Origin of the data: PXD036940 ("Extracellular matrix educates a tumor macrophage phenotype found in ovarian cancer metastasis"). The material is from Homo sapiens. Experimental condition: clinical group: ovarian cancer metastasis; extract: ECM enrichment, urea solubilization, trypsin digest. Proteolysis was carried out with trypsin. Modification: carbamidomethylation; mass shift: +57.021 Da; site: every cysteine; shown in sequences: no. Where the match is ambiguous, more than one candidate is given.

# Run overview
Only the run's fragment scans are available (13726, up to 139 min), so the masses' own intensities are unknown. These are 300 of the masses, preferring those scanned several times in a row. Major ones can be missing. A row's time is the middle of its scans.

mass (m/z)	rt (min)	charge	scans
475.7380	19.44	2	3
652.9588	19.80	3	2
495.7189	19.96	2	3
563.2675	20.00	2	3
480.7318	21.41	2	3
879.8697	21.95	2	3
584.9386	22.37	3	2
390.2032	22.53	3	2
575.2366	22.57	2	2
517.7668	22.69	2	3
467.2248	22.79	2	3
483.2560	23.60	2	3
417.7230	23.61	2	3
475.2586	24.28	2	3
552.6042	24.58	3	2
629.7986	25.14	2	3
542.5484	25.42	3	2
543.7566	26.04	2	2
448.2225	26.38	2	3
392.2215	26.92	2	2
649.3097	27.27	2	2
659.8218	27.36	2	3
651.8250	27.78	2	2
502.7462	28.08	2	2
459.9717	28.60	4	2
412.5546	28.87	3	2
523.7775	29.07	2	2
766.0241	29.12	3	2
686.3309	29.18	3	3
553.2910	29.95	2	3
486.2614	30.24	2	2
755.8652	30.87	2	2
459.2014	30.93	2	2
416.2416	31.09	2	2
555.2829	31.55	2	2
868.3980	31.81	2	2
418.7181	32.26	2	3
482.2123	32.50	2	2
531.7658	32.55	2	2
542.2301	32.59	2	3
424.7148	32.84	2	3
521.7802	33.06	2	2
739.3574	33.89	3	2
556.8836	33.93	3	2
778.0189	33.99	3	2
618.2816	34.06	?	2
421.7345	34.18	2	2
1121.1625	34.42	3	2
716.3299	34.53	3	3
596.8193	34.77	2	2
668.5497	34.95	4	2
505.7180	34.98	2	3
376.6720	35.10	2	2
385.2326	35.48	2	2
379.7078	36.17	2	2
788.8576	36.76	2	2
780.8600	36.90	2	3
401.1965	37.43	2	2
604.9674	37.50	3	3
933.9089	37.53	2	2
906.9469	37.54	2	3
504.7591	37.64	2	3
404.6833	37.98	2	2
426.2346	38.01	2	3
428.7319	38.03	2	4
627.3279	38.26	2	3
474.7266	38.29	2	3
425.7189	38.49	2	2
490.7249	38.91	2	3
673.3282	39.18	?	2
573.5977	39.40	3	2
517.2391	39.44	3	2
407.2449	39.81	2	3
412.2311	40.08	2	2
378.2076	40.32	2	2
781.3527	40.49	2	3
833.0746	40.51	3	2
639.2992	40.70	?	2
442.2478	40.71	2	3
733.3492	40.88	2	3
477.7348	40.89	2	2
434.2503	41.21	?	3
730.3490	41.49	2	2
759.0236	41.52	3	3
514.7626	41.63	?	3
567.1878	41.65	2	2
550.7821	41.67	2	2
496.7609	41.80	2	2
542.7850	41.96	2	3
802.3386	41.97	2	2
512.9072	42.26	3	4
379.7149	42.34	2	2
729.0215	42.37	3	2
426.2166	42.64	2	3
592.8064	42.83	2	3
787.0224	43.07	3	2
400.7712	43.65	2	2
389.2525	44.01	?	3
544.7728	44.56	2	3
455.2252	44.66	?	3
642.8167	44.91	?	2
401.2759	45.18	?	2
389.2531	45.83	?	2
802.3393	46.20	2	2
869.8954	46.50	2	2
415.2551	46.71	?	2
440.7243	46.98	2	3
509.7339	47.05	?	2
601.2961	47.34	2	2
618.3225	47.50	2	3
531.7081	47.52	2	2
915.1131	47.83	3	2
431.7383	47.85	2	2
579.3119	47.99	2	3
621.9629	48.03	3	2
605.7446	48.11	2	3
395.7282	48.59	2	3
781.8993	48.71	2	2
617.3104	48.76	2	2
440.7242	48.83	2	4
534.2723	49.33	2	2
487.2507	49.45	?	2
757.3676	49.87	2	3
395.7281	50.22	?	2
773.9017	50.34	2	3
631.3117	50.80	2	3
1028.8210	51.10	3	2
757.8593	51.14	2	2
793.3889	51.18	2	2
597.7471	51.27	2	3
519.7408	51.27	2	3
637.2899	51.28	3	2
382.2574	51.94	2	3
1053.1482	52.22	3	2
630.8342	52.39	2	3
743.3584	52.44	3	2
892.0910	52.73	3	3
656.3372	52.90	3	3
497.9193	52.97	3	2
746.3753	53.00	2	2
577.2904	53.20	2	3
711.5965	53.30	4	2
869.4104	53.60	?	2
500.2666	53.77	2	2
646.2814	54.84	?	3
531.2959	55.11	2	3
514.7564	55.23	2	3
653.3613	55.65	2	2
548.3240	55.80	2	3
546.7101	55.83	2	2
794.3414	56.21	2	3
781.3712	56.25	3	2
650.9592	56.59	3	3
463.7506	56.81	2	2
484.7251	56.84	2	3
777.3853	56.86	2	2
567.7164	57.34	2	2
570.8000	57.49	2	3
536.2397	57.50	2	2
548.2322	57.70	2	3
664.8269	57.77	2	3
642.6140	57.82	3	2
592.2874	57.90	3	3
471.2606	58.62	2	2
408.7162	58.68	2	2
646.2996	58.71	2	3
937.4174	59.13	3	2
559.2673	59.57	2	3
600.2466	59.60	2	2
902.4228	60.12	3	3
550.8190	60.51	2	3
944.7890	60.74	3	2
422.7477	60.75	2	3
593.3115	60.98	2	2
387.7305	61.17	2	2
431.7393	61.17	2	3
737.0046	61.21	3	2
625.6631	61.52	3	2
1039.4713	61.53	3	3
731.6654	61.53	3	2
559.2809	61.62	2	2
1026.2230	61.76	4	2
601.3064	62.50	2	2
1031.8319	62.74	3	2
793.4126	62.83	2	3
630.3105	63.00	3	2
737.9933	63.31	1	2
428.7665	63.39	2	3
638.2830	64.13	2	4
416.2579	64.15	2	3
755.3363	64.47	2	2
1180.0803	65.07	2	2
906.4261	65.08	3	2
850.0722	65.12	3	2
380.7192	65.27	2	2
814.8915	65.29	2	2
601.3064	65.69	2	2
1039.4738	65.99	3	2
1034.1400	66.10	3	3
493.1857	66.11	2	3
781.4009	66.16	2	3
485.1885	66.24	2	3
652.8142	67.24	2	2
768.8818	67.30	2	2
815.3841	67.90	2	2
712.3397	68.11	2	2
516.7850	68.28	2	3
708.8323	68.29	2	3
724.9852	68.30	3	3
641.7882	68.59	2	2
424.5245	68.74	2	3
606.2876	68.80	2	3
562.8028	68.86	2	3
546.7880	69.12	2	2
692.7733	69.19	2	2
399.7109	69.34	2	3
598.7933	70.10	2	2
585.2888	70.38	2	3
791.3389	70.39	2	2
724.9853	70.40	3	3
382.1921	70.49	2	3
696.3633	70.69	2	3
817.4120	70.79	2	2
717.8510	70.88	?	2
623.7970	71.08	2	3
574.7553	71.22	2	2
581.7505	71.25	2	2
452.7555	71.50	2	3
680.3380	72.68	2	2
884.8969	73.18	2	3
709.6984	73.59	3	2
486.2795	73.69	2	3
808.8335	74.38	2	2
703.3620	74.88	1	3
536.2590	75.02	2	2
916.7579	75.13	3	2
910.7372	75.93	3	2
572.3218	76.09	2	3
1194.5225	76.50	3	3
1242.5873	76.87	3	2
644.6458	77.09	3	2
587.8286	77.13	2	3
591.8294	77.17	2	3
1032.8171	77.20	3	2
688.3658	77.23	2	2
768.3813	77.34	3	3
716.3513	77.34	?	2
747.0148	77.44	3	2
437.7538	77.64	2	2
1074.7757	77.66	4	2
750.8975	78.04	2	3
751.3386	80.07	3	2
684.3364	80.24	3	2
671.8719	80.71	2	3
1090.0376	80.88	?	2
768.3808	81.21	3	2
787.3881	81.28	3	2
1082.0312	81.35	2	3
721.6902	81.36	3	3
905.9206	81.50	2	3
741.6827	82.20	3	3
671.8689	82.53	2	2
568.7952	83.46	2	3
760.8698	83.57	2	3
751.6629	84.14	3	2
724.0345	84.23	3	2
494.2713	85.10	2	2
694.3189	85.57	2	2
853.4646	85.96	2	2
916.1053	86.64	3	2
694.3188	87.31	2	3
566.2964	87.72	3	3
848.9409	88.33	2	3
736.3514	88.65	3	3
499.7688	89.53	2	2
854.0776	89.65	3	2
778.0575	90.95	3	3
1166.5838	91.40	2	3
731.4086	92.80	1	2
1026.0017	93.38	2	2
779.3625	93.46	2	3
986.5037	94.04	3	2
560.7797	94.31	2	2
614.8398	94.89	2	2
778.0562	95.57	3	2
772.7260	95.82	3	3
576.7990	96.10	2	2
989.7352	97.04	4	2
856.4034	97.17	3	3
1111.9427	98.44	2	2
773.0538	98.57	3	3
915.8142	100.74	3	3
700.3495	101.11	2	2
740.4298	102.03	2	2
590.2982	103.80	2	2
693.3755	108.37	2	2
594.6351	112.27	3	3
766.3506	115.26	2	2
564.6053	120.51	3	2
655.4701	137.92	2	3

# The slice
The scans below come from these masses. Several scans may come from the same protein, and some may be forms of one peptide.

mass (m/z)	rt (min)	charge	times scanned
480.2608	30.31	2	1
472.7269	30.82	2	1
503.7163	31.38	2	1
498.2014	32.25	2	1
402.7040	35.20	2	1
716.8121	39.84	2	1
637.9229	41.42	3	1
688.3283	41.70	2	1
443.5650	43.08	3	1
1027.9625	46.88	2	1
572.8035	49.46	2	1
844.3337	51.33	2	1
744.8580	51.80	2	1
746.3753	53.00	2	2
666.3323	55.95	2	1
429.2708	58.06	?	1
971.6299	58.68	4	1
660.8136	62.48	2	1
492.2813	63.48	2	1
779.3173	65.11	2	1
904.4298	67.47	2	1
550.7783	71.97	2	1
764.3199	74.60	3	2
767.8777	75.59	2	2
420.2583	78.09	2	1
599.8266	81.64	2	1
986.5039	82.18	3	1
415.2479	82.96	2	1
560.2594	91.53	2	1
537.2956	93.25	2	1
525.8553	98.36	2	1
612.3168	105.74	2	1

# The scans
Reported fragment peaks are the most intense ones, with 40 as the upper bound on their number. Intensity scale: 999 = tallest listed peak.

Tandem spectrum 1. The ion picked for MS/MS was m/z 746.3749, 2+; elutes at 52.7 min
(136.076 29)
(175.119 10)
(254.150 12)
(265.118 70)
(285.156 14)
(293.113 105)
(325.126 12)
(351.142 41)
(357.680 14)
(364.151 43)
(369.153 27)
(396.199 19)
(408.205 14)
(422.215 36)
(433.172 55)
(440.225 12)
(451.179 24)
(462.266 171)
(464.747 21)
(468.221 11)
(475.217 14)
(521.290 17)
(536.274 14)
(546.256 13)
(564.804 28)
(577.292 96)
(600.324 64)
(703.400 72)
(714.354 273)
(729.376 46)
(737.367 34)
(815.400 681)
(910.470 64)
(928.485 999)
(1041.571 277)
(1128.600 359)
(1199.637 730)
Likeliest peptide: YEASILTHDSSIR, confident
What each peak is: 136.076 (imm. Y), 175.119 (y1), 265.118 (a2), 293.113 (b2), 357.680 (y6++), 364.151 (b3), 408.205 (y7++), 433.172 (b4-H2O), 451.179 (b4), 462.266 (y4), 464.747 (y8++), 521.290 (y9++), 546.256 (b5-H2O), 564.804 (y10++), 577.292 (y5), 600.324 (y11++), 714.354 (y6), 737.367 (precursor-H2O++), 815.400 (y7), 910.470 (y8-H2O), 928.485 (y8), 1041.571 (y9), 1128.600 (y10), 1199.637 (y11)

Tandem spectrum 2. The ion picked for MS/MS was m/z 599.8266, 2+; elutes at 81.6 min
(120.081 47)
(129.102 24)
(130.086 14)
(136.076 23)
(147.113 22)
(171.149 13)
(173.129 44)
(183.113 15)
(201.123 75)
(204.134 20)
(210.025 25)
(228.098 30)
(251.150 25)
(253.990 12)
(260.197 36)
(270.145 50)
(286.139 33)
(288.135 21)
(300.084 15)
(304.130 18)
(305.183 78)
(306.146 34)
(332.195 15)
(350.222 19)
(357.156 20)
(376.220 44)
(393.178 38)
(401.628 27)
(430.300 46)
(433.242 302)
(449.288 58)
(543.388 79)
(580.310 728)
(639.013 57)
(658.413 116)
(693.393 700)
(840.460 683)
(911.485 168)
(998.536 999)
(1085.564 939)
Likeliest peptide: ISSAFLFGATGK, confident
What each peak is: 120.081 (imm. F), 129.102 (y1-H2O), 130.086 (y1-NH3), 147.113 (y1), 173.129 (a2), 183.113 (b2-H2O), 201.123 (b2), 204.134 (y2), 270.145 (b3-H2O), 288.135 (int(SAF-H2O)), 305.183 (y3), 306.146 (int(SAF)), 332.195 (int(AFL)), 376.220 (y4), 393.178 (int(SSAF)), 433.242 (y5), 580.310 (y6), 693.393 (y7), 840.460 (y8), 998.536 (y10), 1085.564 (y11)

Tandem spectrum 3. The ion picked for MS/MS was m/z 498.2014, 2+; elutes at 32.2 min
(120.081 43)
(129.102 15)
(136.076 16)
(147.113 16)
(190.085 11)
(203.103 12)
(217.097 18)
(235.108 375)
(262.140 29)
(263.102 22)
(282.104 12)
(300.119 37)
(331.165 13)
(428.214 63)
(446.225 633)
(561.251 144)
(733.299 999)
Likeliest peptide: DFGDDPSDK, confident
What each peak is: 120.081 (imm. F), 129.102 (y1-H2O), 147.113 (y1), 235.108 (a2), 262.140 (y2), 263.102 (b2), 300.119 (int(DPS)), 331.165 (y3-H2O), 428.214 (y4-H2O), 446.225 (y4), 561.251 (y5), 733.299 (y7)

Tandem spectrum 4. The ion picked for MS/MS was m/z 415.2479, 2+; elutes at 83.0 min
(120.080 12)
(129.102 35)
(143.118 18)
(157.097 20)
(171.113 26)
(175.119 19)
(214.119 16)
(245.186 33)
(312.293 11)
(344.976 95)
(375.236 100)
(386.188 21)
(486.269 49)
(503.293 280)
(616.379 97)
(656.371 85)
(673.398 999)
Likeliest peptide: VGGLQTVR, confident
What each peak is: 129.102 (a2), 143.118 (int(GL-CO)), 157.097 (b2), 171.113 (int(GL)), 175.119 (y1), 214.119 (b3), 375.236 (y3), 486.269 (y4-NH3), 503.293 (y4), 616.379 (y5), 656.371 (y6-NH3), 673.398 (y6)

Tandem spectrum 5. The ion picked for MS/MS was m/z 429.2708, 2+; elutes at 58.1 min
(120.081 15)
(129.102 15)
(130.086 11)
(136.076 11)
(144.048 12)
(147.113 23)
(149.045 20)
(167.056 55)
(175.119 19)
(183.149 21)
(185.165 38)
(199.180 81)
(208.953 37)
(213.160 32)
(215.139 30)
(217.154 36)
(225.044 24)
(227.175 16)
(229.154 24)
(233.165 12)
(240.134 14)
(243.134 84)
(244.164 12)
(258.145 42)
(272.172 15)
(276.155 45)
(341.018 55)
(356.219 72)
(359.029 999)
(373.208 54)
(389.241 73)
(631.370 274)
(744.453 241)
Likeliest peptide: IIEIIEK, unlikely; LIELLEK, unlikely; ILELIEK, unlikely
The sequence fits with Ile and with Leu.
What each peak is (top candidate): 129.102 (y1-H2O), 130.086 (y1-NH3), 147.113 (y1), 199.180 (a2), 227.175 (b2), 258.145 (y2-H2O), 276.155 (y2), 356.219 (b3), 389.241 (y3), 631.370 (y5), 744.453 (y6)

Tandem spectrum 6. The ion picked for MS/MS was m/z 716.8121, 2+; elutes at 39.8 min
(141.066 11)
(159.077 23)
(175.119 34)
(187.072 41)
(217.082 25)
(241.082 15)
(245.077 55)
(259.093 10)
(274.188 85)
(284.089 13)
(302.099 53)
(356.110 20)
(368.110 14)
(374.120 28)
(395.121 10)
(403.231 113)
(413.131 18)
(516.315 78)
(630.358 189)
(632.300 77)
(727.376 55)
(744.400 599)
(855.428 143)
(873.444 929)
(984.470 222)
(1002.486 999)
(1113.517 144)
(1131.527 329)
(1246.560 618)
Likeliest peptide: GEDEEENNLEVR, confident
What each peak is: 159.077 (a2), 175.119 (y1), 187.072 (b2), 217.082 (int(ED-CO)), 241.082 (int(EE-H2O)), 245.077 (int(ED)), 259.093 (int(EE)), 274.188 (y2), 284.089 (b3-H2O), 302.099 (b3), 356.110 (int(EDE-H2O)), 374.120 (int(EDE)), 403.231 (y3), 413.131 (b4-H2O), 516.315 (y4), 630.358 (y5), 727.376 (y6-NH3), 744.400 (y6), 855.428 (y7-H2O), 873.444 (y7), 984.470 (y8-H2O), 1002.486 (y8), 1113.517 (y9-H2O), 1131.527 (y9), 1246.560 (y10)

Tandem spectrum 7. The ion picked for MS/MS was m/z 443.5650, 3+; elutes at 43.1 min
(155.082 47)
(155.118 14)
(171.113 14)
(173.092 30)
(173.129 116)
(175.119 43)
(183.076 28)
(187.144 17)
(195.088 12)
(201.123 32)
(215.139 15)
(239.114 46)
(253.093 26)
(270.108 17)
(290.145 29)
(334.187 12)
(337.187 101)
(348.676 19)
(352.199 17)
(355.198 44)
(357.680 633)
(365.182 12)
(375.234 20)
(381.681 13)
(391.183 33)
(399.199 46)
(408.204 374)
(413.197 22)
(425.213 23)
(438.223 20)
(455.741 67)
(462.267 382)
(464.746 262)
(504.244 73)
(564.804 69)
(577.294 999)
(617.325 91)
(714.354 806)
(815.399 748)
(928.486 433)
Against scan 1, the neutral mass is about 163.06 Da lighter. The peaks in common include that scan's y5, y6, y6++, y7, y7++, y8, y8++ and y10++.
Likeliest peptide: EASILTHDSSIR, confident
What each peak is: 173.092 (a2), 173.129 (int(SI-CO)), 175.119 (y1), 183.076 (b2-H2O), 187.144 (int(LT-CO)), 201.123 (int(SI)), 215.139 (int(LT)), 239.114 (int(TH)), 253.093 (int(HD)), 270.108 (b3-H2O), 334.187 (int(LTH-H2O)), 348.676 (y6-H2O++), 352.199 (int(LTH)), 357.680 (y6++), 375.234 (y3), 399.199 (y7-H2O++), 408.204 (y7++), 425.213 (b8-H2O++), 455.741 (y8-H2O++), 462.267 (y4), 464.746 (y8++), 564.804 (y10++), 577.294 (y5), 714.354 (y6), 815.399 (y7), 928.486 (y8)

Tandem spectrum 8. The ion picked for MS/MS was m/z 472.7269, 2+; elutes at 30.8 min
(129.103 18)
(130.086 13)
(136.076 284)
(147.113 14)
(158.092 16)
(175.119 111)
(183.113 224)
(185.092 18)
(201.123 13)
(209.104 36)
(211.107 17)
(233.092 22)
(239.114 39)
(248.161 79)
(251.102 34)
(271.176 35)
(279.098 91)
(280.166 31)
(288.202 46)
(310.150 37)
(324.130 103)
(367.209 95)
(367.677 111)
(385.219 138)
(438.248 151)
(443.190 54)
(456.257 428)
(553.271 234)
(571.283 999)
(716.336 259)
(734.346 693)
Likeliest peptide: [Gln->pyro-Glu]-QVYDAHTK, confident
What each peak is: 129.103 (y1-H2O), 130.086 (y1-NH3), 136.076 (imm. Y), 147.113 (y1), 183.113 (a2), 209.104 (int(AH)), 211.107 (b2), 239.114 (int(HT)), 248.161 (y2), 251.102 (int(YD-CO)), 279.098 (int(YD)), 310.150 (int(AHT)), 324.130 (int(DAH)), 367.209 (y3-H2O), 367.677 (y6++), 385.219 (y3), 438.248 (y4-H2O), 456.257 (y4), 553.271 (y5-H2O), 571.283 (y5), 716.336 (y6-H2O), 734.346 (y6)

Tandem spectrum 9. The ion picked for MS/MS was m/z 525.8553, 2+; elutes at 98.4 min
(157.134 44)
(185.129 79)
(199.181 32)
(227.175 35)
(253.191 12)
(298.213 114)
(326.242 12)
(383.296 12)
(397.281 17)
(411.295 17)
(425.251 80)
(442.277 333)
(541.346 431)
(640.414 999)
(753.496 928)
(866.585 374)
Likeliest peptide: ALLLVVPLGR, confident
What each peak is: 157.134 (a2), 185.129 (b2), 199.181 (int(LL-CO)), 227.175 (int(LL)), 298.213 (b3), 326.242 (int(LLV)), 411.295 (b4), 425.251 (y4-NH3), 442.277 (y4), 541.346 (y5), 640.414 (y6), 753.496 (y7), 866.585 (y8)

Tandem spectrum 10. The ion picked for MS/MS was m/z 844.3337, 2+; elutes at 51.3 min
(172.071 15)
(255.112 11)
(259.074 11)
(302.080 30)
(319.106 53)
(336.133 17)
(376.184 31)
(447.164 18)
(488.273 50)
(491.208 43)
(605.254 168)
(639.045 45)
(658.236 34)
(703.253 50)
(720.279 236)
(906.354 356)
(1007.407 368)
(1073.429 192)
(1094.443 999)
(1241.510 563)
Likeliest peptide: NGM[Oxidation]QFSTWDNDNDK, confident
What each peak is: 172.071 (b2), 302.080 (b3-NH3), 319.106 (b3), 376.184 (y3), 447.164 (b4), 491.208 (y4), 605.254 (y5), 703.253 (y6-NH3), 720.279 (y6), 906.354 (y7), 1007.407 (y8), 1094.443 (y9), 1241.510 (y10)

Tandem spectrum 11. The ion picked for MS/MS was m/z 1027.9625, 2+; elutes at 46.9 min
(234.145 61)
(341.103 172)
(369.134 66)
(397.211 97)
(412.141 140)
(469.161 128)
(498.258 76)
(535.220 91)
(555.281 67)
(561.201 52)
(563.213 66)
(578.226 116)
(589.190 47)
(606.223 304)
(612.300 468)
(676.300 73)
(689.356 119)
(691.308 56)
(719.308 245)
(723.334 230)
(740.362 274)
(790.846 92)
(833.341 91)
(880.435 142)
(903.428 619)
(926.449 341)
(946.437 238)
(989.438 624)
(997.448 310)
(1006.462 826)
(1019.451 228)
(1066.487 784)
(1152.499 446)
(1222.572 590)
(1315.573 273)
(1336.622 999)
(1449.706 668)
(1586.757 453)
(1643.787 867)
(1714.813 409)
Likeliest peptide: [Carbamyl]-CHAGHLNGVYYQGGTYSK, probable
What each peak is: 234.145 (y2), 341.103 (b2), 397.211 (y3), 412.141 (b3), 469.161 (b4), 498.258 (y4), 555.281 (y5), 578.226 (a5), 606.223 (b5), 612.300 (y6), 691.308 (a6), 719.308 (b6), 723.334 (y7-NH3), 740.362 (y7), 833.341 (b7), 903.428 (y8), 926.449 (y17++), 989.438 (b9), 1019.451 (precursor-NH3++), 1066.487 (y9), 1152.499 (b10), 1222.572 (y11), 1315.573 (b11), 1336.622 (y12), 1449.706 (y13), 1586.757 (y14), 1643.787 (y15), 1714.813 (y16)

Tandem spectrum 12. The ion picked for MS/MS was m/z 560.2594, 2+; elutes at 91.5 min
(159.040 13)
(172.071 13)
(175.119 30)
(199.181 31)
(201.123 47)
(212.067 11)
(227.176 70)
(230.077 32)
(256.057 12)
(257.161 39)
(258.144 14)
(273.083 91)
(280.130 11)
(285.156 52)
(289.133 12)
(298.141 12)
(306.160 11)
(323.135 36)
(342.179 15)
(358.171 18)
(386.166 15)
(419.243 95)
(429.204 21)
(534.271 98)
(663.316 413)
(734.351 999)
Likeliest peptide: [Carbamyl]-DNLAEDIMR, probable
What each peak is: 159.040 (b1), 175.119 (y1), 256.057 (b2-NH3), 273.083 (b2), 289.133 (y2-NH3), 306.160 (y2), 358.171 (a3), 386.166 (b3), 419.243 (y3), 534.271 (y4), 663.316 (y5), 734.351 (y6)

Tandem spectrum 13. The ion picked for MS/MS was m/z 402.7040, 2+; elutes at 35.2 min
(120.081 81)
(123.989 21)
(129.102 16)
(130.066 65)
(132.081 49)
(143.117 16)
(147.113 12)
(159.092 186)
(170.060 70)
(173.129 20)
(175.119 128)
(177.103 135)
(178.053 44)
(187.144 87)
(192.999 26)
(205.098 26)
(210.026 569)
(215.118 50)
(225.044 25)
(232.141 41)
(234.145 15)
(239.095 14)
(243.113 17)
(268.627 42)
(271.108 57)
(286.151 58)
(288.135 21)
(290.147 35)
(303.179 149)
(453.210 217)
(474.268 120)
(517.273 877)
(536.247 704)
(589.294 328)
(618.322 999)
Likeliest peptide: WTDVAGR, confident
What each peak is: 159.092 (imm. W), 175.119 (y1), 232.141 (y2), 286.151 (y3-NH3), 288.135 (b2), 303.179 (y3), 517.273 (y5), 618.322 (y6)

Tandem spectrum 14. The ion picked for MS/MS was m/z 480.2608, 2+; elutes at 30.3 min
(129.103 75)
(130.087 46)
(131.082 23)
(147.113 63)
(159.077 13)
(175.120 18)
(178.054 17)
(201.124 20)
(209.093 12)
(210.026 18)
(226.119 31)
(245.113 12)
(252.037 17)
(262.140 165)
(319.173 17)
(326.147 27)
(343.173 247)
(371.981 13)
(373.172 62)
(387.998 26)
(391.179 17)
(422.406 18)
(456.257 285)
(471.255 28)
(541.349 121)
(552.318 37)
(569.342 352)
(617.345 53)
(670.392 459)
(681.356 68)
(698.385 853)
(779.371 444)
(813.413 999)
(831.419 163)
Likeliest peptide: RADILEDK, confident
What each peak is: 129.103 (y1-H2O), 130.087 (y1-NH3), 147.113 (y1), 245.113 (y2-NH3), 262.140 (y2), 326.147 (b3-NH3), 343.173 (b3), 373.172 (y3-H2O), 391.179 (y3), 456.257 (b4), 471.255 (precursor-H2O++), 541.349 (a5), 552.318 (b5-NH3), 569.342 (b5), 617.345 (y5), 670.392 (a6), 681.356 (b6-NH3), 698.385 (b6), 813.413 (b7)

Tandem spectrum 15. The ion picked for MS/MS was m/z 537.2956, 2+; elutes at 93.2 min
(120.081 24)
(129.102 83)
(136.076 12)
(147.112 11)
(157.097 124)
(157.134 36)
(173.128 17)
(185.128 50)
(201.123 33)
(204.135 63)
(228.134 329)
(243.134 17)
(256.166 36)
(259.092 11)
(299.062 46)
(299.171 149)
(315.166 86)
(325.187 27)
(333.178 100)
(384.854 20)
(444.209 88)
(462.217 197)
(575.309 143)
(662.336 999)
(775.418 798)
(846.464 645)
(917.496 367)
Likeliest peptide: [Carbamyl]-LAALSIEEGK, probable
What each peak is: 129.102 (a1), 147.112 (y1), 157.097 (b1), 157.134 (int(AL-CO)), 173.128 (int(LS-CO)), 185.128 (int(AL)), 201.123 (int(LS)), 204.135 (y2), 228.134 (b2), 243.134 (int(IE)), 256.166 (int(AAL)), 259.092 (int(EE)), 299.171 (b3), 315.166 (y3-H2O), 333.178 (y3), 444.209 (y4-H2O), 462.217 (y4), 575.309 (y5), 662.336 (y6), 775.418 (y7), 846.464 (y8), 917.496 (y9)

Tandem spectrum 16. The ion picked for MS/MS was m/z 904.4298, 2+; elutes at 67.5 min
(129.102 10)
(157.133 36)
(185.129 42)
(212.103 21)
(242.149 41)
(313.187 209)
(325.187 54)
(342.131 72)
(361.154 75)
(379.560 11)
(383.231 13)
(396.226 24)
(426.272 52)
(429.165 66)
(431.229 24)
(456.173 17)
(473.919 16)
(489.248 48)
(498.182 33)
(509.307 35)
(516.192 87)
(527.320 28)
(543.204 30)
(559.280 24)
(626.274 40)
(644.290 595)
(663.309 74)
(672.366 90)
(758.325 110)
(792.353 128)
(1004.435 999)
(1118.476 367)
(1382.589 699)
Likeliest peptide: AIQLTYNPDESSKPNM, confident
What each peak is: 157.133 (a2), 185.129 (b2), 212.103 (int(NP)), 242.149 (int(IQ)), 313.187 (b3), 342.131 (int(PDE)), 361.154 (y3), 426.272 (b4), 429.165 (int(PDES)), 456.173 (int(NPDE)), 489.248 (y4), 509.307 (b5-H2O), 516.192 (int(PDESS)), 527.320 (b5), 644.290 (int(PDESSK)), 663.309 (y6), 672.366 (b6-H2O), 792.353 (y7), 1004.435 (y9), 1118.476 (y10), 1382.589 (y12)

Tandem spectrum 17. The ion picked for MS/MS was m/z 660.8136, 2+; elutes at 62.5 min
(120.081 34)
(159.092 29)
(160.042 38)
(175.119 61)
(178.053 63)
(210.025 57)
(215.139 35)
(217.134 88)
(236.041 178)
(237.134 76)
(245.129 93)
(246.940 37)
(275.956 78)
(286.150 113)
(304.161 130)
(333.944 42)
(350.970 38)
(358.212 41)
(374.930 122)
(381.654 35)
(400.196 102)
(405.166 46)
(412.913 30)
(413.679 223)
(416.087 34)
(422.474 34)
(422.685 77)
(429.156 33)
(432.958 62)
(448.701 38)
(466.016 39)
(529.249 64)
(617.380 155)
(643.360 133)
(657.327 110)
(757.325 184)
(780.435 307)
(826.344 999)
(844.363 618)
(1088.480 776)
Likeliest peptide: VHYENNSPFLT, confident
What each peak is: 120.081 (imm. F), 215.139 (y2-H2O), 217.134 (int(PF-CO)), 237.134 (b2), 245.129 (int(PF)), 358.212 (int(PFL)), 400.196 (b3), 413.679 (b7-H2O++), 422.685 (b7++), 529.249 (b4), 757.325 (b6), 826.344 (b7-H2O), 844.363 (b7), 1088.480 (b9)

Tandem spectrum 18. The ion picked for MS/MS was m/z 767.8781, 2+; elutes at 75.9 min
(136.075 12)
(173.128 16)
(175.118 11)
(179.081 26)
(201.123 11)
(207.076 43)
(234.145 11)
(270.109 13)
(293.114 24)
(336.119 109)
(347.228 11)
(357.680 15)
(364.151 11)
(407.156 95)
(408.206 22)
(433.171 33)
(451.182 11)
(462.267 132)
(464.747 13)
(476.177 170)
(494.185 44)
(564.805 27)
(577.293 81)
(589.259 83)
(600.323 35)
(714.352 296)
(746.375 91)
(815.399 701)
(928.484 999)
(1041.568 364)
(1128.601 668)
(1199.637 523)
Relative to scan 1, the neutral mass is about 43.01 Da heavier. Recurring here: that scan's y7++, y8, y8++, y9, y10, y10++, y11 and y11++. Shifted by that mass: that scan's b2 to 336.119, b3 to 407.156, b4 to 494.185.
Likeliest peptide: [Carbamyl]-YEASILTHDSSIR, probable
What each peak is: 136.075 (imm. Y), 173.128 (int(SI-CO)), 175.118 (y1), 179.081 (a1), 201.123 (int(SI)), 207.076 (b1), 336.119 (b2), 357.680 (y6++), 407.156 (b3), 408.206 (y7++), 462.267 (y4), 464.747 (y8++), 476.177 (b4-H2O), 494.185 (b4), 564.805 (y10++), 577.293 (y5), 589.259 (b5-H2O), 600.323 (y11++), 714.352 (y6), 815.399 (y7), 928.484 (y8), 1041.568 (y9), 1128.601 (y10), 1199.637 (y11)

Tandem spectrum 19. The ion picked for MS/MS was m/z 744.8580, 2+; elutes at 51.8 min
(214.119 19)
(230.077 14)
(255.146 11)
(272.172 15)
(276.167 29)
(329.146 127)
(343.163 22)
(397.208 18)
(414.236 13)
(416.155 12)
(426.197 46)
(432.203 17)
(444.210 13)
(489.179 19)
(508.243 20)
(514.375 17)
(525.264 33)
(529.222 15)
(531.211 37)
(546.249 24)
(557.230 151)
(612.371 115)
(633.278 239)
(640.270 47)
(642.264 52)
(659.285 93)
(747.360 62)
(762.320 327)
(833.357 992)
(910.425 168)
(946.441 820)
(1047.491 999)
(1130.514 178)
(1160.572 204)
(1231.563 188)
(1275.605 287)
Likeliest peptide: VNDLTIAESNCPR, confident
What each peak is: 214.119 (b2), 230.077 (int(ND)), 255.146 (y2-NH3), 272.172 (y2), 329.146 (b3), 343.163 (int(NDL)), 432.203 (y3), 444.210 (int(NDLT)), 525.264 (b5-H2O), 529.222 (y4-NH3), 546.249 (y4), 633.278 (y5), 762.320 (y6), 833.357 (y7), 946.441 (y8), 1047.491 (y9), 1160.572 (y10), 1275.605 (y11)

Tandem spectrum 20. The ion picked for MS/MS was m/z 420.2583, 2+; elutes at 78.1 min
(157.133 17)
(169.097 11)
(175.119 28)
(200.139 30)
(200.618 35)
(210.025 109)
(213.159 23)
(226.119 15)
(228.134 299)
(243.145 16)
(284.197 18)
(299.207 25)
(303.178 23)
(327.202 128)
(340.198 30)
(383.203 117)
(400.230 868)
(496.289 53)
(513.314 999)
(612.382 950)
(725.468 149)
Likeliest peptide: NLVLGAPR, confident
What each peak is: 169.097 (int(AP)), 175.119 (y1), 200.139 (a2), 200.618 (y4++), 213.159 (int(LV)), 226.119 (int(GAP)), 228.134 (b2), 299.207 (a3), 327.202 (b3), 383.203 (y4-NH3), 400.230 (y4), 496.289 (y5-NH3), 513.314 (y5), 612.382 (y6), 725.468 (y7)

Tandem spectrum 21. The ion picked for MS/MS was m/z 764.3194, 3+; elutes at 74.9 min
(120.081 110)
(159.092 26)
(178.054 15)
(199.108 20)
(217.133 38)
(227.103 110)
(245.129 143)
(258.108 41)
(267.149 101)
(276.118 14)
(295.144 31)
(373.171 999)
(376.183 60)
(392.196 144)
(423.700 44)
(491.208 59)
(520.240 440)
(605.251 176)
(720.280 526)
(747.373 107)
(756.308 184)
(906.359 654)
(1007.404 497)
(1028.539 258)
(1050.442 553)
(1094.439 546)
Against scan 10, this peptide measures about 603.28 Da heavier. Recurring here: scan 10's y3, y4, y5, y6, y7, y8 and y9. Moved by the same mass: that scan's b4 to 1050.442 (b9 here).
Likeliest peptide: FFTSHNGMQFSTWDNDNDK, confident
What each peak is: 120.081 (imm. F), 159.092 (imm. W), 267.149 (a2), 295.144 (b2), 376.183 (y3), 491.208 (y4), 605.251 (y5), 720.280 (y6), 906.359 (y7), 1007.404 (y8), 1050.442 (b9), 1094.439 (y9)

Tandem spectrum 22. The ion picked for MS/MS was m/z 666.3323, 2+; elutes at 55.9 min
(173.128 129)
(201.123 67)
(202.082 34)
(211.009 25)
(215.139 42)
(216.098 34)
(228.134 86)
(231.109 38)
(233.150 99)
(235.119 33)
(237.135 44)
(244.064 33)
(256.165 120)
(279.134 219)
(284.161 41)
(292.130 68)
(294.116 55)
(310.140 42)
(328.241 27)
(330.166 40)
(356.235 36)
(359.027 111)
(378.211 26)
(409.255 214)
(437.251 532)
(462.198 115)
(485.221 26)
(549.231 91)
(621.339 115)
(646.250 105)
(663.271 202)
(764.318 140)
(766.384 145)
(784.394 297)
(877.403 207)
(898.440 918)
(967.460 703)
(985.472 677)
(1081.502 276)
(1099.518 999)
Likeliest peptide: SIVHPSYNSNTL, confident
What each peak is: 173.128 (a2), 201.123 (b2), 202.082 (int(NS)), 215.139 (y2-H2O), 216.098 (int(NT)), 233.150 (y2), 235.119 (int(HP)), 237.135 (int(VH)), 330.166 (y3-NH3), 409.255 (a4), 437.251 (b4), 462.198 (int(PSYN)), 549.231 (int(PSYNS)), 621.339 (b6), 663.271 (int(PSYNSN)), 766.384 (b7-H2O), 784.394 (b7), 877.403 (y8-H2O), 898.440 (b8), 967.460 (b9-H2O), 985.472 (b9), 1081.502 (b10-H2O), 1099.518 (b10)

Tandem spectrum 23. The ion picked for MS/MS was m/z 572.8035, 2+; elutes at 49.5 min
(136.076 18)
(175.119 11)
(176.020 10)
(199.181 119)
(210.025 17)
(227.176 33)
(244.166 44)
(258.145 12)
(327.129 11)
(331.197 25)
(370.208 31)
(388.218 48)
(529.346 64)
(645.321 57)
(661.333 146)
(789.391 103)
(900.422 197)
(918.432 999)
Likeliest peptide: IIEQSWGSPK, confident
What each peak is: 199.181 (a2), 227.176 (b2), 244.166 (y2), 331.197 (y3), 370.208 (y4-H2O), 388.218 (y4), 661.333 (y6), 789.391 (y7), 900.422 (y8-H2O), 918.432 (y8)

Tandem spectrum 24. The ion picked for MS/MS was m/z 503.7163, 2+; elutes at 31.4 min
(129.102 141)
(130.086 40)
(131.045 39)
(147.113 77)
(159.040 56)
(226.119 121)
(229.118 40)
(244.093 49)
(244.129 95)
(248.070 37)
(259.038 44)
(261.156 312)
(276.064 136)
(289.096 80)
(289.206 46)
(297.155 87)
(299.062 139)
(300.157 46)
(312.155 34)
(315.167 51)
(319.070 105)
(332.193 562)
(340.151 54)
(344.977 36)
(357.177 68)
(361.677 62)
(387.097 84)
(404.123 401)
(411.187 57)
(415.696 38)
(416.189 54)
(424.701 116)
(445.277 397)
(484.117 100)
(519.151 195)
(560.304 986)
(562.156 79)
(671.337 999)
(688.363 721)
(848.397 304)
Likeliest peptide: [Carbamyl]-DCQDIANK, probable
What each peak is: 129.102 (y1-H2O), 130.086 (y1-NH3), 131.045 (a1), 147.113 (y1), 159.040 (b1), 229.118 (int(DI)), 244.093 (int(QD)), 244.129 (y2-NH3), 261.156 (y2), 289.096 (int(CQ)), 300.157 (int(DIA)), 315.167 (y3-NH3), 319.070 (b2), 332.193 (y3), 357.177 (int(QDI)), 404.123 (int(CQD)), 415.696 (y7-H2O++), 416.189 (y7-NH3++), 424.701 (y7++), 445.277 (y4), 560.304 (y5), 562.156 (b4), 671.337 (y6-NH3), 688.363 (y6), 848.397 (y7)

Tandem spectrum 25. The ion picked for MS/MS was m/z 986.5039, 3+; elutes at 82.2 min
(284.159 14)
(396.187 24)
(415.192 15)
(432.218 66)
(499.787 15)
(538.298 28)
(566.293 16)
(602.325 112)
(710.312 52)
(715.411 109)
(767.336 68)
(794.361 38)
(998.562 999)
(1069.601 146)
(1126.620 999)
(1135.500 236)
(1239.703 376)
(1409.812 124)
Likeliest peptide: GPSGEAGTAGPP[Oxidation]GTP[Oxidation]GPQGLLGAP[Oxidation]GILGLP[Oxidation]GSR, unlikely
What each peak is: 284.159 (int(P[Oxidation]GI)), 396.187 (int(P[Oxidation]GPQ)), 415.192 (y4-NH3), 432.218 (y4), 499.787 (y10++), 566.293 (int(P[Oxidation]GPQGL)), 602.325 (y6), 710.312 (b9-H2O), 715.411 (y7), 767.336 (b10-H2O), 998.562 (y10), 1069.601 (y11), 1126.620 (y12), 1135.500 (b14-H2O), 1239.703 (y13), 1409.812 (y15)

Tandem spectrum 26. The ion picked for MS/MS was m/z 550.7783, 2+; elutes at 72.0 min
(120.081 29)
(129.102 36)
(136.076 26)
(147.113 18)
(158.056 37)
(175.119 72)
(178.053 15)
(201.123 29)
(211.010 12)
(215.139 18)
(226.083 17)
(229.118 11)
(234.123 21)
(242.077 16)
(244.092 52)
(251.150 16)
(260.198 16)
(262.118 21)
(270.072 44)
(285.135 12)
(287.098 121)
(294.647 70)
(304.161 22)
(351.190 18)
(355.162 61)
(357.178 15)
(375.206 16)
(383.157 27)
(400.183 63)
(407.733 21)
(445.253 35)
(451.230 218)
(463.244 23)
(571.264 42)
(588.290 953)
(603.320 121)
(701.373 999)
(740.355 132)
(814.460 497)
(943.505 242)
Likeliest peptide: [Carbamyl]-NELLHFER, probable
What each peak is: 120.081 (imm. F), 158.056 (b1), 175.119 (y1), 251.150 (int(LH)), 270.072 (b2-NH3), 285.135 (int(HF)), 287.098 (b2), 294.647 (y4++), 304.161 (y2), 351.190 (y5++), 383.157 (b3-NH3), 400.183 (b3), 407.733 (y6++), 451.230 (y3), 463.244 (y7-H2O++), 571.264 (y4-NH3), 588.290 (y4), 701.373 (y5), 814.460 (y6), 943.505 (y7)

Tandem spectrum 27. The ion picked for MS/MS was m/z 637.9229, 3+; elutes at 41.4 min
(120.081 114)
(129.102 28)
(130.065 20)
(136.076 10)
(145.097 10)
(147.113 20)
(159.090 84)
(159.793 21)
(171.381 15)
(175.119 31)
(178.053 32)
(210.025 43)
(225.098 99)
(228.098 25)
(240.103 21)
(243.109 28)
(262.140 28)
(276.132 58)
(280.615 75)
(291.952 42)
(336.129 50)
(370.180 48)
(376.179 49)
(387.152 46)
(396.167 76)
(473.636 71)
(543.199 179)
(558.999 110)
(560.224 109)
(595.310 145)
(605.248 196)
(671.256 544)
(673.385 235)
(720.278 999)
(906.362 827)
Relative to scan 10, this peptide measures about 224.09 Da heavier. The peaks in common include scan 10's y3, y5, y6 and y7. Shifted by that mass: that scan's b2 to 396.167 (b4 here), b3 to 543.199 (b5 here), b4 to 671.256 (b6 here).
Likeliest peptide: SHNGM[Oxidation]QFSTWDNDNDK, confident
What each peak is: 120.081 (imm. F), 129.102 (y1-H2O), 147.113 (y1), 159.090 (imm. W), 225.098 (b2), 262.140 (y2), 276.132 (int(QF)), 336.129 (b6++), 376.179 (y3), 396.167 (b4), 543.199 (b5), 605.248 (y5), 671.256 (b6), 720.278 (y6), 906.362 (y7)

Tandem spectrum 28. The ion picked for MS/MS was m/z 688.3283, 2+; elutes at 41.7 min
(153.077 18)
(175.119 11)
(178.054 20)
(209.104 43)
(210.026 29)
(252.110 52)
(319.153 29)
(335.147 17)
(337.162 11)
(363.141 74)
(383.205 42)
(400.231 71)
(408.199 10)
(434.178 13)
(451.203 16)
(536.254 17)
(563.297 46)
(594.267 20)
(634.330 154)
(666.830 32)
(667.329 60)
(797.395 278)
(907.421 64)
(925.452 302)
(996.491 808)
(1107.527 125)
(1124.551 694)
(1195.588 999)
Likeliest peptide: [Carbamyl]-HAQAQYAYPGAR, probable
What each peak is: 153.077 (a1), 175.119 (y1), 252.110 (b2), 363.141 (b3-NH3), 383.205 (y4-NH3), 400.231 (y4), 434.178 (b4-NH3), 451.203 (b4), 563.297 (y5), 634.330 (y6), 797.395 (y7), 925.452 (y8), 996.491 (y9), 1107.527 (y10-NH3), 1124.551 (y10), 1195.588 (y11)

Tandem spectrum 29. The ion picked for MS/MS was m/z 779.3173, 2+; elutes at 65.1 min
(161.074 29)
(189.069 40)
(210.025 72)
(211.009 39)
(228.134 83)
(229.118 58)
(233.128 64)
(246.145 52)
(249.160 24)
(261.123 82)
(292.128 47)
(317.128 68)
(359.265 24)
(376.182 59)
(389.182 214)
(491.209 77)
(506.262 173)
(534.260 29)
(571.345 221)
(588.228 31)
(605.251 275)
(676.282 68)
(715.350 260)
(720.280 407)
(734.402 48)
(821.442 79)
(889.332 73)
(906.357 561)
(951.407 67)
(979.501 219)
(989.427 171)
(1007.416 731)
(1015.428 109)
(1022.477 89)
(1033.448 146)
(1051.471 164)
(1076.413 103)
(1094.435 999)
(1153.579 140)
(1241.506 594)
Against scan 21, this peptide measures about 733.32 Da lighter. Shared peaks include scan 21's y3, y4, y5, y6, y7, y8 and y9. Shifted by that mass: scan 21's b9 to 317.128 (b3 here).
Likeliest peptide: GMQFSTWDNDNDK, confident
What each peak is: 161.074 (a2), 189.069 (b2), 317.128 (b3), 376.182 (y3), 491.209 (y4), 588.228 (y5-NH3), 605.251 (y5), 676.282 (y11-H2O++), 720.280 (y6), 889.332 (y7-NH3), 906.357 (y7), 1007.416 (y8), 1094.435 (y9), 1241.506 (y10)

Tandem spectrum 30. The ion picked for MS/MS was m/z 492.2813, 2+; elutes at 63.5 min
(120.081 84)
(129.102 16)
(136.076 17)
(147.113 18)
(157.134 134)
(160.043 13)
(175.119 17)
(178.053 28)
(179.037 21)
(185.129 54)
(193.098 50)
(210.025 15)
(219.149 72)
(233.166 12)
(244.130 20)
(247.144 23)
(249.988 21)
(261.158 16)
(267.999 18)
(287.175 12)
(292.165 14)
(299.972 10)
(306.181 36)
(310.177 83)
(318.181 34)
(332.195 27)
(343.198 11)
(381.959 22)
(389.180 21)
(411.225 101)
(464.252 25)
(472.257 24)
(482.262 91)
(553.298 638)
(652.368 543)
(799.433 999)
Likeliest peptide: ALFVAATYK, confident
What each peak is: 120.081 (imm. F), 129.102 (y1-H2O), 136.076 (imm. Y), 147.113 (y1), 157.134 (a2), 185.129 (b2), 219.149 (int(FV-CO)), 233.166 (int(LF-CO)), 244.130 (int(AAT)), 247.144 (int(FV)), 261.158 (int(LF)), 292.165 (y2-H2O), 310.177 (y2), 318.181 (int(FVA)), 332.195 (b3), 343.198 (int(VAAT)), 411.225 (y3), 464.252 (y4-H2O), 482.262 (y4), 553.298 (y5), 652.368 (y6), 799.433 (y7)

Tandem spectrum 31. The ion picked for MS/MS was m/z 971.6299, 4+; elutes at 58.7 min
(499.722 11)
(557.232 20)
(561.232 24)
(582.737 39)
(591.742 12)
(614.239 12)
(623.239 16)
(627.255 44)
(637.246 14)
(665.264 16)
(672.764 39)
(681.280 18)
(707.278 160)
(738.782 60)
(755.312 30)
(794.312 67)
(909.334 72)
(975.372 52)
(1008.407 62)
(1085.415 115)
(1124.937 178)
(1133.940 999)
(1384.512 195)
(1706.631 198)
Likeliest peptide: [Carbamyl]-CVHHGGSTFSCACLPGYAGDGHQCTDVDECSENR, unlikely
What each peak is: 557.232 (b10++), 561.232 (int(PGYAGD)), 637.246 (b11++), 665.264 (y5), 672.764 (b12++), 794.312 (y6), 909.334 (y7), 975.372 (y17++), 1008.407 (y8), 1085.415 (y19++), 1124.937 (y20-H2O++), 1133.940 (y20++), 1384.512 (y11)

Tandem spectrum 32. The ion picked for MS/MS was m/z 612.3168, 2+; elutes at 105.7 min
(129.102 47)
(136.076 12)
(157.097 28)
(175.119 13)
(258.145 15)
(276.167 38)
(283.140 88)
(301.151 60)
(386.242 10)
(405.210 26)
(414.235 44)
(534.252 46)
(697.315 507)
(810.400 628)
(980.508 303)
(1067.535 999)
Likeliest peptide: [Carbamyl]-ISGLIYEETR, probable
What each peak is: 129.102 (a1), 136.076 (imm. Y), 157.097 (b1), 175.119 (y1), 258.145 (int(SGL)), 276.167 (y2), 283.140 (b3-H2O), 301.151 (b3), 386.242 (a4), 405.210 (y3), 414.235 (b4), 534.252 (y4), 697.315 (y5), 810.400 (y6), 980.508 (y8), 1067.535 (y9)

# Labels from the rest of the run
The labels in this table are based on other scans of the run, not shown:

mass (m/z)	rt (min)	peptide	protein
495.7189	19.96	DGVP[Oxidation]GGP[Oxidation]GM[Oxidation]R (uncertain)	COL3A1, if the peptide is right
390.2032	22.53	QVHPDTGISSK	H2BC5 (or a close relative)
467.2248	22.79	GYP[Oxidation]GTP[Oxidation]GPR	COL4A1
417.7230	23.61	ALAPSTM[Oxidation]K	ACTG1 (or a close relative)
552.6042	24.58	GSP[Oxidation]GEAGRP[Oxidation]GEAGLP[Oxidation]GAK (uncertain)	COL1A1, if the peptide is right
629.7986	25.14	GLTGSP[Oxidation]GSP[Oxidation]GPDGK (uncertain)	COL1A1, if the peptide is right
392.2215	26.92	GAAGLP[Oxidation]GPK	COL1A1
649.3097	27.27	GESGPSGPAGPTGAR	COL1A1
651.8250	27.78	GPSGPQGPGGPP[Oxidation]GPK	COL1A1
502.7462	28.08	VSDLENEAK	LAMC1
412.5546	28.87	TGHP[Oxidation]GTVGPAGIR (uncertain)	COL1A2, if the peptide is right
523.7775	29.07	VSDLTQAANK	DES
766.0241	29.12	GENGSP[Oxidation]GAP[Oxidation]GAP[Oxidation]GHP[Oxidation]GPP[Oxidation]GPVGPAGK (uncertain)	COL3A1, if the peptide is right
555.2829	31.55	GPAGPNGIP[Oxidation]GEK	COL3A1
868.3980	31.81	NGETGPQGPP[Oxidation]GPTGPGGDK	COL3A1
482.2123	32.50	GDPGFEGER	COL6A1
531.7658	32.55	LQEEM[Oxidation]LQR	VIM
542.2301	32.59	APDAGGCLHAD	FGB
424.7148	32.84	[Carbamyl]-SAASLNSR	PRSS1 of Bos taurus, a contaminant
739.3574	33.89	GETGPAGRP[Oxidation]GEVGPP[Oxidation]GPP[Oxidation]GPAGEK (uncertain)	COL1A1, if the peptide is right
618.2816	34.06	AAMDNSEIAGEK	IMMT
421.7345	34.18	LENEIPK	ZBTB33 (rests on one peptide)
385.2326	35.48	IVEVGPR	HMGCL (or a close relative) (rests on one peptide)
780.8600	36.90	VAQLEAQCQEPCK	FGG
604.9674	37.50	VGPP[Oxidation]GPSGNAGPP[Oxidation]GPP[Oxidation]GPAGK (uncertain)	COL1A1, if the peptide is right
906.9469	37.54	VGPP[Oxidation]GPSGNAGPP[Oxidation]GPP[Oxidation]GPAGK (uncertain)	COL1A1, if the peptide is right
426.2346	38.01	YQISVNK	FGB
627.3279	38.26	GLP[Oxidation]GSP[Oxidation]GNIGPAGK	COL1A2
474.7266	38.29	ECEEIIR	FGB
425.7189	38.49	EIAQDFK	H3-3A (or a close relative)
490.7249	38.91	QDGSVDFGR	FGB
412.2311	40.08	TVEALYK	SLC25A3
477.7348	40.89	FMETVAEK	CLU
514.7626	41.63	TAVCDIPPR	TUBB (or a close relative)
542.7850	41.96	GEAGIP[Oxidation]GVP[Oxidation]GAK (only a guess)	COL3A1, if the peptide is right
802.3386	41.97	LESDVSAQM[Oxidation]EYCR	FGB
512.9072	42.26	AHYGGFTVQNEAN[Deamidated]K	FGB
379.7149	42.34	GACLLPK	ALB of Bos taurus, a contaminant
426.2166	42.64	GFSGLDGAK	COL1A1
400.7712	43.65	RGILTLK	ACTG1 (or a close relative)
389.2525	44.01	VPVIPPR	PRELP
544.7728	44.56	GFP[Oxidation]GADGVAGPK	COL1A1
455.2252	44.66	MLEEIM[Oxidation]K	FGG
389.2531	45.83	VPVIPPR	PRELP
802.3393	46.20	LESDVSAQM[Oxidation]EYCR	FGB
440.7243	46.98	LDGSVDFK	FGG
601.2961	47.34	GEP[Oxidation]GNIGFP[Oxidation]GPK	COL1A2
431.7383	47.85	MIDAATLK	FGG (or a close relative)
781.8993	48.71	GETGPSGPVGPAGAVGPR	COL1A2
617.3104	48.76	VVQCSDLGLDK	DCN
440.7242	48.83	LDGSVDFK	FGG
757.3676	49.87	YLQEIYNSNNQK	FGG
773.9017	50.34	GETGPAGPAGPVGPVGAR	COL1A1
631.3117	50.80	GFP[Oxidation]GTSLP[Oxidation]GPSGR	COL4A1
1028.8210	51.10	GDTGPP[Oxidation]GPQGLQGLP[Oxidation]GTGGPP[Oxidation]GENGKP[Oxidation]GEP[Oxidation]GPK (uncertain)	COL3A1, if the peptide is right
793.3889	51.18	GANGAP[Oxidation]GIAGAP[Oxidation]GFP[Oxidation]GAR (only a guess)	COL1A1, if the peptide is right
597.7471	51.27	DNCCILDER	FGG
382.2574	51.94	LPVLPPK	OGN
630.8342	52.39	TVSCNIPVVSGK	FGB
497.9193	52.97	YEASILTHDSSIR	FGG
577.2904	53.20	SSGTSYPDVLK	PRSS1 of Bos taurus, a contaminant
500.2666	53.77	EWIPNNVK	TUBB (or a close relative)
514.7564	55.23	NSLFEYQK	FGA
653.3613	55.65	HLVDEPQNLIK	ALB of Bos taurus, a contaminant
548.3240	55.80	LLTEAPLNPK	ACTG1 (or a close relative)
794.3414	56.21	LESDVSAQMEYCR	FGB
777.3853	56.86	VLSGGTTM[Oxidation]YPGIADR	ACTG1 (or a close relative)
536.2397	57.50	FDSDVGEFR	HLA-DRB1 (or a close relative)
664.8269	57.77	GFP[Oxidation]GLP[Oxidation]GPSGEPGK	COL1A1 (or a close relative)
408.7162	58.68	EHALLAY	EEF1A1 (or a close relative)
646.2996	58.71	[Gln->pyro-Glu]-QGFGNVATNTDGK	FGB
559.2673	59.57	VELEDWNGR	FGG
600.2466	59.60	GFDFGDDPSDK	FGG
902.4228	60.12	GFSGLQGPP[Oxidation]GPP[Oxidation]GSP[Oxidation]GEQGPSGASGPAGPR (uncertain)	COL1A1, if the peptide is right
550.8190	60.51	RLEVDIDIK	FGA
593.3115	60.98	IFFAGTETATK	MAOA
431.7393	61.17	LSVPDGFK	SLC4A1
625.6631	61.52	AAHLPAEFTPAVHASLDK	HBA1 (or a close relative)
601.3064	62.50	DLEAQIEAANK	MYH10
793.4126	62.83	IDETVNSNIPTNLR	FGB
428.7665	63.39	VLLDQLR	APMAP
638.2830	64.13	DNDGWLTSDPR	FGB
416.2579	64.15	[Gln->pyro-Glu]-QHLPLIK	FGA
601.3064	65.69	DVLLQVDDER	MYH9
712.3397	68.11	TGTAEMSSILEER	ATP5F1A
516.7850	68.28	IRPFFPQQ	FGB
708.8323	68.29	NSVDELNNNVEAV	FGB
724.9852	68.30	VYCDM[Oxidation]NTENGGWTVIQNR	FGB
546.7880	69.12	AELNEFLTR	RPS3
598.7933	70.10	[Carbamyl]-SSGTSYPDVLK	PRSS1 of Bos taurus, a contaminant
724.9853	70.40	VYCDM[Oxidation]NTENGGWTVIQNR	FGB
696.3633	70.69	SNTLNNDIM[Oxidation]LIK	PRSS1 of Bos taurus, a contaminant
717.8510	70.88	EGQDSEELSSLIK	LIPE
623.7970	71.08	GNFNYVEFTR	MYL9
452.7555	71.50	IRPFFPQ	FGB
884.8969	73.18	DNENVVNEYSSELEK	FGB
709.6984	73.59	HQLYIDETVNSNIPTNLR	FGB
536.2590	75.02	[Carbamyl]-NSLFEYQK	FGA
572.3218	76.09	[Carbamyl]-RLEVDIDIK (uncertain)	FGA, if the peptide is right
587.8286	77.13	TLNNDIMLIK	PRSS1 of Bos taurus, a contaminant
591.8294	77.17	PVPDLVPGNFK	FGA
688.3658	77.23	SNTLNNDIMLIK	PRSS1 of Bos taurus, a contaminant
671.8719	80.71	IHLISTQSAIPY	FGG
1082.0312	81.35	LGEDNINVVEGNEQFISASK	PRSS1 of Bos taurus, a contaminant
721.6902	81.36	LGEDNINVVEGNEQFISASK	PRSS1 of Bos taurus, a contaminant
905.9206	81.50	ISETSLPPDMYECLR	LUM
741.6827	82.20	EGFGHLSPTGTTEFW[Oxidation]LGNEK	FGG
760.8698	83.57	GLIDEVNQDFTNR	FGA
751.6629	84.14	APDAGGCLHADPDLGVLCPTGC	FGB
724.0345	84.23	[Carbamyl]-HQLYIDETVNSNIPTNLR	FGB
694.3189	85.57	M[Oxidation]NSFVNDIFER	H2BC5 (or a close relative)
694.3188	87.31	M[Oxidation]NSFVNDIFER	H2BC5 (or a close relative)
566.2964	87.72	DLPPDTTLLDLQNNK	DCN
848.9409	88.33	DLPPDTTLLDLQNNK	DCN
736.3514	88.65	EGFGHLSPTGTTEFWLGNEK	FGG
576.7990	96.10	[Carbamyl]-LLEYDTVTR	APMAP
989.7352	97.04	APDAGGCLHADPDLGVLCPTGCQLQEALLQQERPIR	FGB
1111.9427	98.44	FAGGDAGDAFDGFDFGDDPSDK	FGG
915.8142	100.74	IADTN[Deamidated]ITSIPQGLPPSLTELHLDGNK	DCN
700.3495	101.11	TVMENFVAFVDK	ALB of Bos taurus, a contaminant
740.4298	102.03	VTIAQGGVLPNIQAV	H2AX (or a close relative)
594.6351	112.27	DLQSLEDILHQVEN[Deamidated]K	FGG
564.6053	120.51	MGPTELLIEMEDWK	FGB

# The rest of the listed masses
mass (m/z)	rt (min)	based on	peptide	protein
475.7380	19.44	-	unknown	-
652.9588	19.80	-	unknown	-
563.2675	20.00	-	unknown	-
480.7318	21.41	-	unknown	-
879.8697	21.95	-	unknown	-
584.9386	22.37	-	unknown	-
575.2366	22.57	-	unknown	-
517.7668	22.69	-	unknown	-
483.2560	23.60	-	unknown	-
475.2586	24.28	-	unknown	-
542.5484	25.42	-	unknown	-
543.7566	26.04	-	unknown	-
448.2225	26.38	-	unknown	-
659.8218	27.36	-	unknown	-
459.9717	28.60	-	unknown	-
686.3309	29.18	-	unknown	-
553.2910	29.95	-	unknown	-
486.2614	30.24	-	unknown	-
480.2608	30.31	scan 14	RADILEDK	HNRNPM
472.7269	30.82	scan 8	[Gln->pyro-Glu]-QVYDAHTK	CAV1
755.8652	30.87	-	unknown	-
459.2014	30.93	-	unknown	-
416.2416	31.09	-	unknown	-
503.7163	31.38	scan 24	[Carbamyl]-DCQDIANK	FGG
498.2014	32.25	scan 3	DFGDDPSDK	FGG
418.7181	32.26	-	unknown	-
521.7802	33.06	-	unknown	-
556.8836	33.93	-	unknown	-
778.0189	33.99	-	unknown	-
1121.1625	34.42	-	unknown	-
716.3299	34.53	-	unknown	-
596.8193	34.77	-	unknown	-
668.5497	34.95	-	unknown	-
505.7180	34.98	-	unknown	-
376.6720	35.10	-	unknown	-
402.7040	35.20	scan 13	WTDVAGR	NID2
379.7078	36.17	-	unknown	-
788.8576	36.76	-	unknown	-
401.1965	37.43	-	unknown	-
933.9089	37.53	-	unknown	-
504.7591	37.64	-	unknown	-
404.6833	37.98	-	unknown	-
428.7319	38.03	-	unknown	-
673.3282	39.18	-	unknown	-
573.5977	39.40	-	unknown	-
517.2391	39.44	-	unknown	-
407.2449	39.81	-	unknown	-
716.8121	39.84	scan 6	GEDEEENNLEVR	RPN1
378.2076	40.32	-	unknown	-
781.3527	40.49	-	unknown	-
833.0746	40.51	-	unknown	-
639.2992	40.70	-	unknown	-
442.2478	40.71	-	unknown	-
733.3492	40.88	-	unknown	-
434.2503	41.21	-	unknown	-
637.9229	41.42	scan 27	SHNGM[Oxidation]QFSTWDNDNDK	FGG
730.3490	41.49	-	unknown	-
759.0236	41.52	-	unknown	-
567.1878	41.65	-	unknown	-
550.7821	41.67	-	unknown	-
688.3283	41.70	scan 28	[Carbamyl]-HAQAQYAYPGAR	NID2
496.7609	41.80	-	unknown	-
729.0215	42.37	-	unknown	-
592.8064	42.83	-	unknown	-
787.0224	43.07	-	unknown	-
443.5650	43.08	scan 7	EASILTHDSSIR	FGG
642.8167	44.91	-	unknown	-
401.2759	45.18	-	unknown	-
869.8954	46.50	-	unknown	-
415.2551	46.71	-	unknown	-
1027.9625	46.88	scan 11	[Carbamyl]-CHAGHLNGVYYQGGTYSK	FGG
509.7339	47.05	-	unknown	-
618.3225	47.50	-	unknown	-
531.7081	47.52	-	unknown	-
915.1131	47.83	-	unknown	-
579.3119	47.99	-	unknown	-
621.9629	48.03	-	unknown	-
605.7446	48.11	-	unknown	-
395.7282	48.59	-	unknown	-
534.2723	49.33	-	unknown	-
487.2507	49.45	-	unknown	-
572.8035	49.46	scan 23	IIEQSWGSPK	HSPD1
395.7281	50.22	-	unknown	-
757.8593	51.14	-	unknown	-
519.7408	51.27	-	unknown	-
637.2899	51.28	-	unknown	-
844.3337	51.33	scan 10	NGM[Oxidation]QFSTWDNDNDK	FGG
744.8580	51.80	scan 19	VNDLTIAESNCPR	COL6A3
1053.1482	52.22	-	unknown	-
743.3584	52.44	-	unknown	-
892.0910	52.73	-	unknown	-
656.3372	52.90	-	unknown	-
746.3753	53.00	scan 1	YEASILTHDSSIR	FGG
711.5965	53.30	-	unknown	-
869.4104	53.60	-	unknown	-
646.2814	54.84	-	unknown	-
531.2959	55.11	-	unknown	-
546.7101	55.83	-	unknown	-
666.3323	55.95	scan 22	SIVHPSYNSNTL	PRSS1 of Bos taurus, a contaminant
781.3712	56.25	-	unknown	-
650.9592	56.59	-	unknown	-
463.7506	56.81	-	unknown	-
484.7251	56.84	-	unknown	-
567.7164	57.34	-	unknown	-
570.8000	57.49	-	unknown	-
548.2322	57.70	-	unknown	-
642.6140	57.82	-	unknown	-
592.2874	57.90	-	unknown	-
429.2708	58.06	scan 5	IIEIIEK (I or L uncertain)	PLEC (or a close relative)
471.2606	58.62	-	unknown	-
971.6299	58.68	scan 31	[Carbamyl]-CVHHGGSTFSCACLPGYAGDGHQCTDVDECSENR (only a guess)	NID2, if the peptide is right
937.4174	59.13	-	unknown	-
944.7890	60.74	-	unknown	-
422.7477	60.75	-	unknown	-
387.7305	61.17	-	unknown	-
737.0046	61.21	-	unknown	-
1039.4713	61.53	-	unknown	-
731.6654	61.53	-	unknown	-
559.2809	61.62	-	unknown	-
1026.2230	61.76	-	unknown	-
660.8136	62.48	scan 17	VHYENNSPFLT	RPN1
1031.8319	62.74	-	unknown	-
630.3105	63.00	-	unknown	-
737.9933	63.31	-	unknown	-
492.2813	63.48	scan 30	ALFVAATYK	RPN2
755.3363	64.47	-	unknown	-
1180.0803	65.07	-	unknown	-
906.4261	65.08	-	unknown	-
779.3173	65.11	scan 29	GMQFSTWDNDNDK	FGG
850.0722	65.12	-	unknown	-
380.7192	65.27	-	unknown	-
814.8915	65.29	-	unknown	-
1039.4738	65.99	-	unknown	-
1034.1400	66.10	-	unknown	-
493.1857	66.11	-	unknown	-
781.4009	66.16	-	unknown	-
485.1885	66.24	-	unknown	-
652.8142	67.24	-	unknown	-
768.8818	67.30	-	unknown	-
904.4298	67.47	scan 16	AIQLTYNPDESSKPNM	FGG
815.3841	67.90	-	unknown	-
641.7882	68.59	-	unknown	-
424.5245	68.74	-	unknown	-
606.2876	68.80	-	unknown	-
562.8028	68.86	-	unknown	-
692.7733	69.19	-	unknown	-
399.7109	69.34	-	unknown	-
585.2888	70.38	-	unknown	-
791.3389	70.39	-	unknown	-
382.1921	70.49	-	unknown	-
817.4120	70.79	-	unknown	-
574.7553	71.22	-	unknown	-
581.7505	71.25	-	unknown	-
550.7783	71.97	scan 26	[Carbamyl]-NELLHFER	HSPG2
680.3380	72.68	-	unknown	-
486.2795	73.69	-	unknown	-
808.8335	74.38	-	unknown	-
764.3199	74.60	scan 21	FFTSHNGMQFSTWDNDNDK	FGG
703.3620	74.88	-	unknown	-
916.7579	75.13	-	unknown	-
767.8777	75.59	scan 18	[Carbamyl]-YEASILTHDSSIR	FGG
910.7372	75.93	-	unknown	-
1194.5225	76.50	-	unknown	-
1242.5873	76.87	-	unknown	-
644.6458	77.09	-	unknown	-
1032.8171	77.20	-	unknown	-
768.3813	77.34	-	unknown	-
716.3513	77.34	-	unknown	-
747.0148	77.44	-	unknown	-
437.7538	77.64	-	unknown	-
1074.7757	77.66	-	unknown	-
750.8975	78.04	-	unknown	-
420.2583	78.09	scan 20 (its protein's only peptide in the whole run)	NLVLGAPR	ITGAD (rests on one peptide)
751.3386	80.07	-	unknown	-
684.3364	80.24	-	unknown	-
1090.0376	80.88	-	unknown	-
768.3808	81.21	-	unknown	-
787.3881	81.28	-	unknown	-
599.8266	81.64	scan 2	ISSAFLFGATGK	AOC3
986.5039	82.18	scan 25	GPSGEAGTAGPP[Oxidation]GTP[Oxidation]GPQGLLGAP[Oxidation]GILGLP[Oxidation]GSR (only a guess)	COL1A2, if the peptide is right
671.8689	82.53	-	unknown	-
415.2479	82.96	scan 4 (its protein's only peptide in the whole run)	VGGLQTVR	TAP2 (rests on one peptide)
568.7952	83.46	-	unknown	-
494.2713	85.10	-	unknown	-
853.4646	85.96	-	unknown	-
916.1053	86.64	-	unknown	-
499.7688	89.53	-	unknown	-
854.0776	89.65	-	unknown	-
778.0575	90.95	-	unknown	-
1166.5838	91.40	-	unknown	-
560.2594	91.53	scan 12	[Carbamyl]-DNLAEDIMR	VIM
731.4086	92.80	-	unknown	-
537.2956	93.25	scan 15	[Carbamyl]-LAALSIEEGK	LAMA4
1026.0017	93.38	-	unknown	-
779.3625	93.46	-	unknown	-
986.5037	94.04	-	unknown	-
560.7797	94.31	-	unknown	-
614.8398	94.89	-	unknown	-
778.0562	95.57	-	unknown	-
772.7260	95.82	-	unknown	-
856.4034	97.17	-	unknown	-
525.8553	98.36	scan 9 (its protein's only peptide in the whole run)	ALLLVVPLGR	GIMAP4 (rests on one peptide)
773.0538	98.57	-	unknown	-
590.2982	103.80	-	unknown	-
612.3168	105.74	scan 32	[Carbamyl]-ISGLIYEETR	H4C1
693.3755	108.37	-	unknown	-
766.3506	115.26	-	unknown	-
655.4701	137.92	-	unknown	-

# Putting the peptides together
- Scans 1, 3, 7, 10, 11, 16, 18, 21, 24, 27 and 29: 10 peptides of Fibrinogen gamma chain (FGG, P02679). These scans cover residues 89-104, 122-134, 178-185, 320-347 and 365-382 of its 453 residues.
- Scans 6 and 17: 2 peptides of Dolichyl-diphosphooligosaccharide--protein glycosyltransferase subunit 1 (RPN1, P04843). These scans cover residues 90-101 and 216-226 of its 607 residues.
- Scans 13 and 28: 2 peptides of Nidogen-2 (NID2, Q14112). These scans cover residues 946-957 and 1158-1164 of its 1375 residues. Scan 31 may belong here too.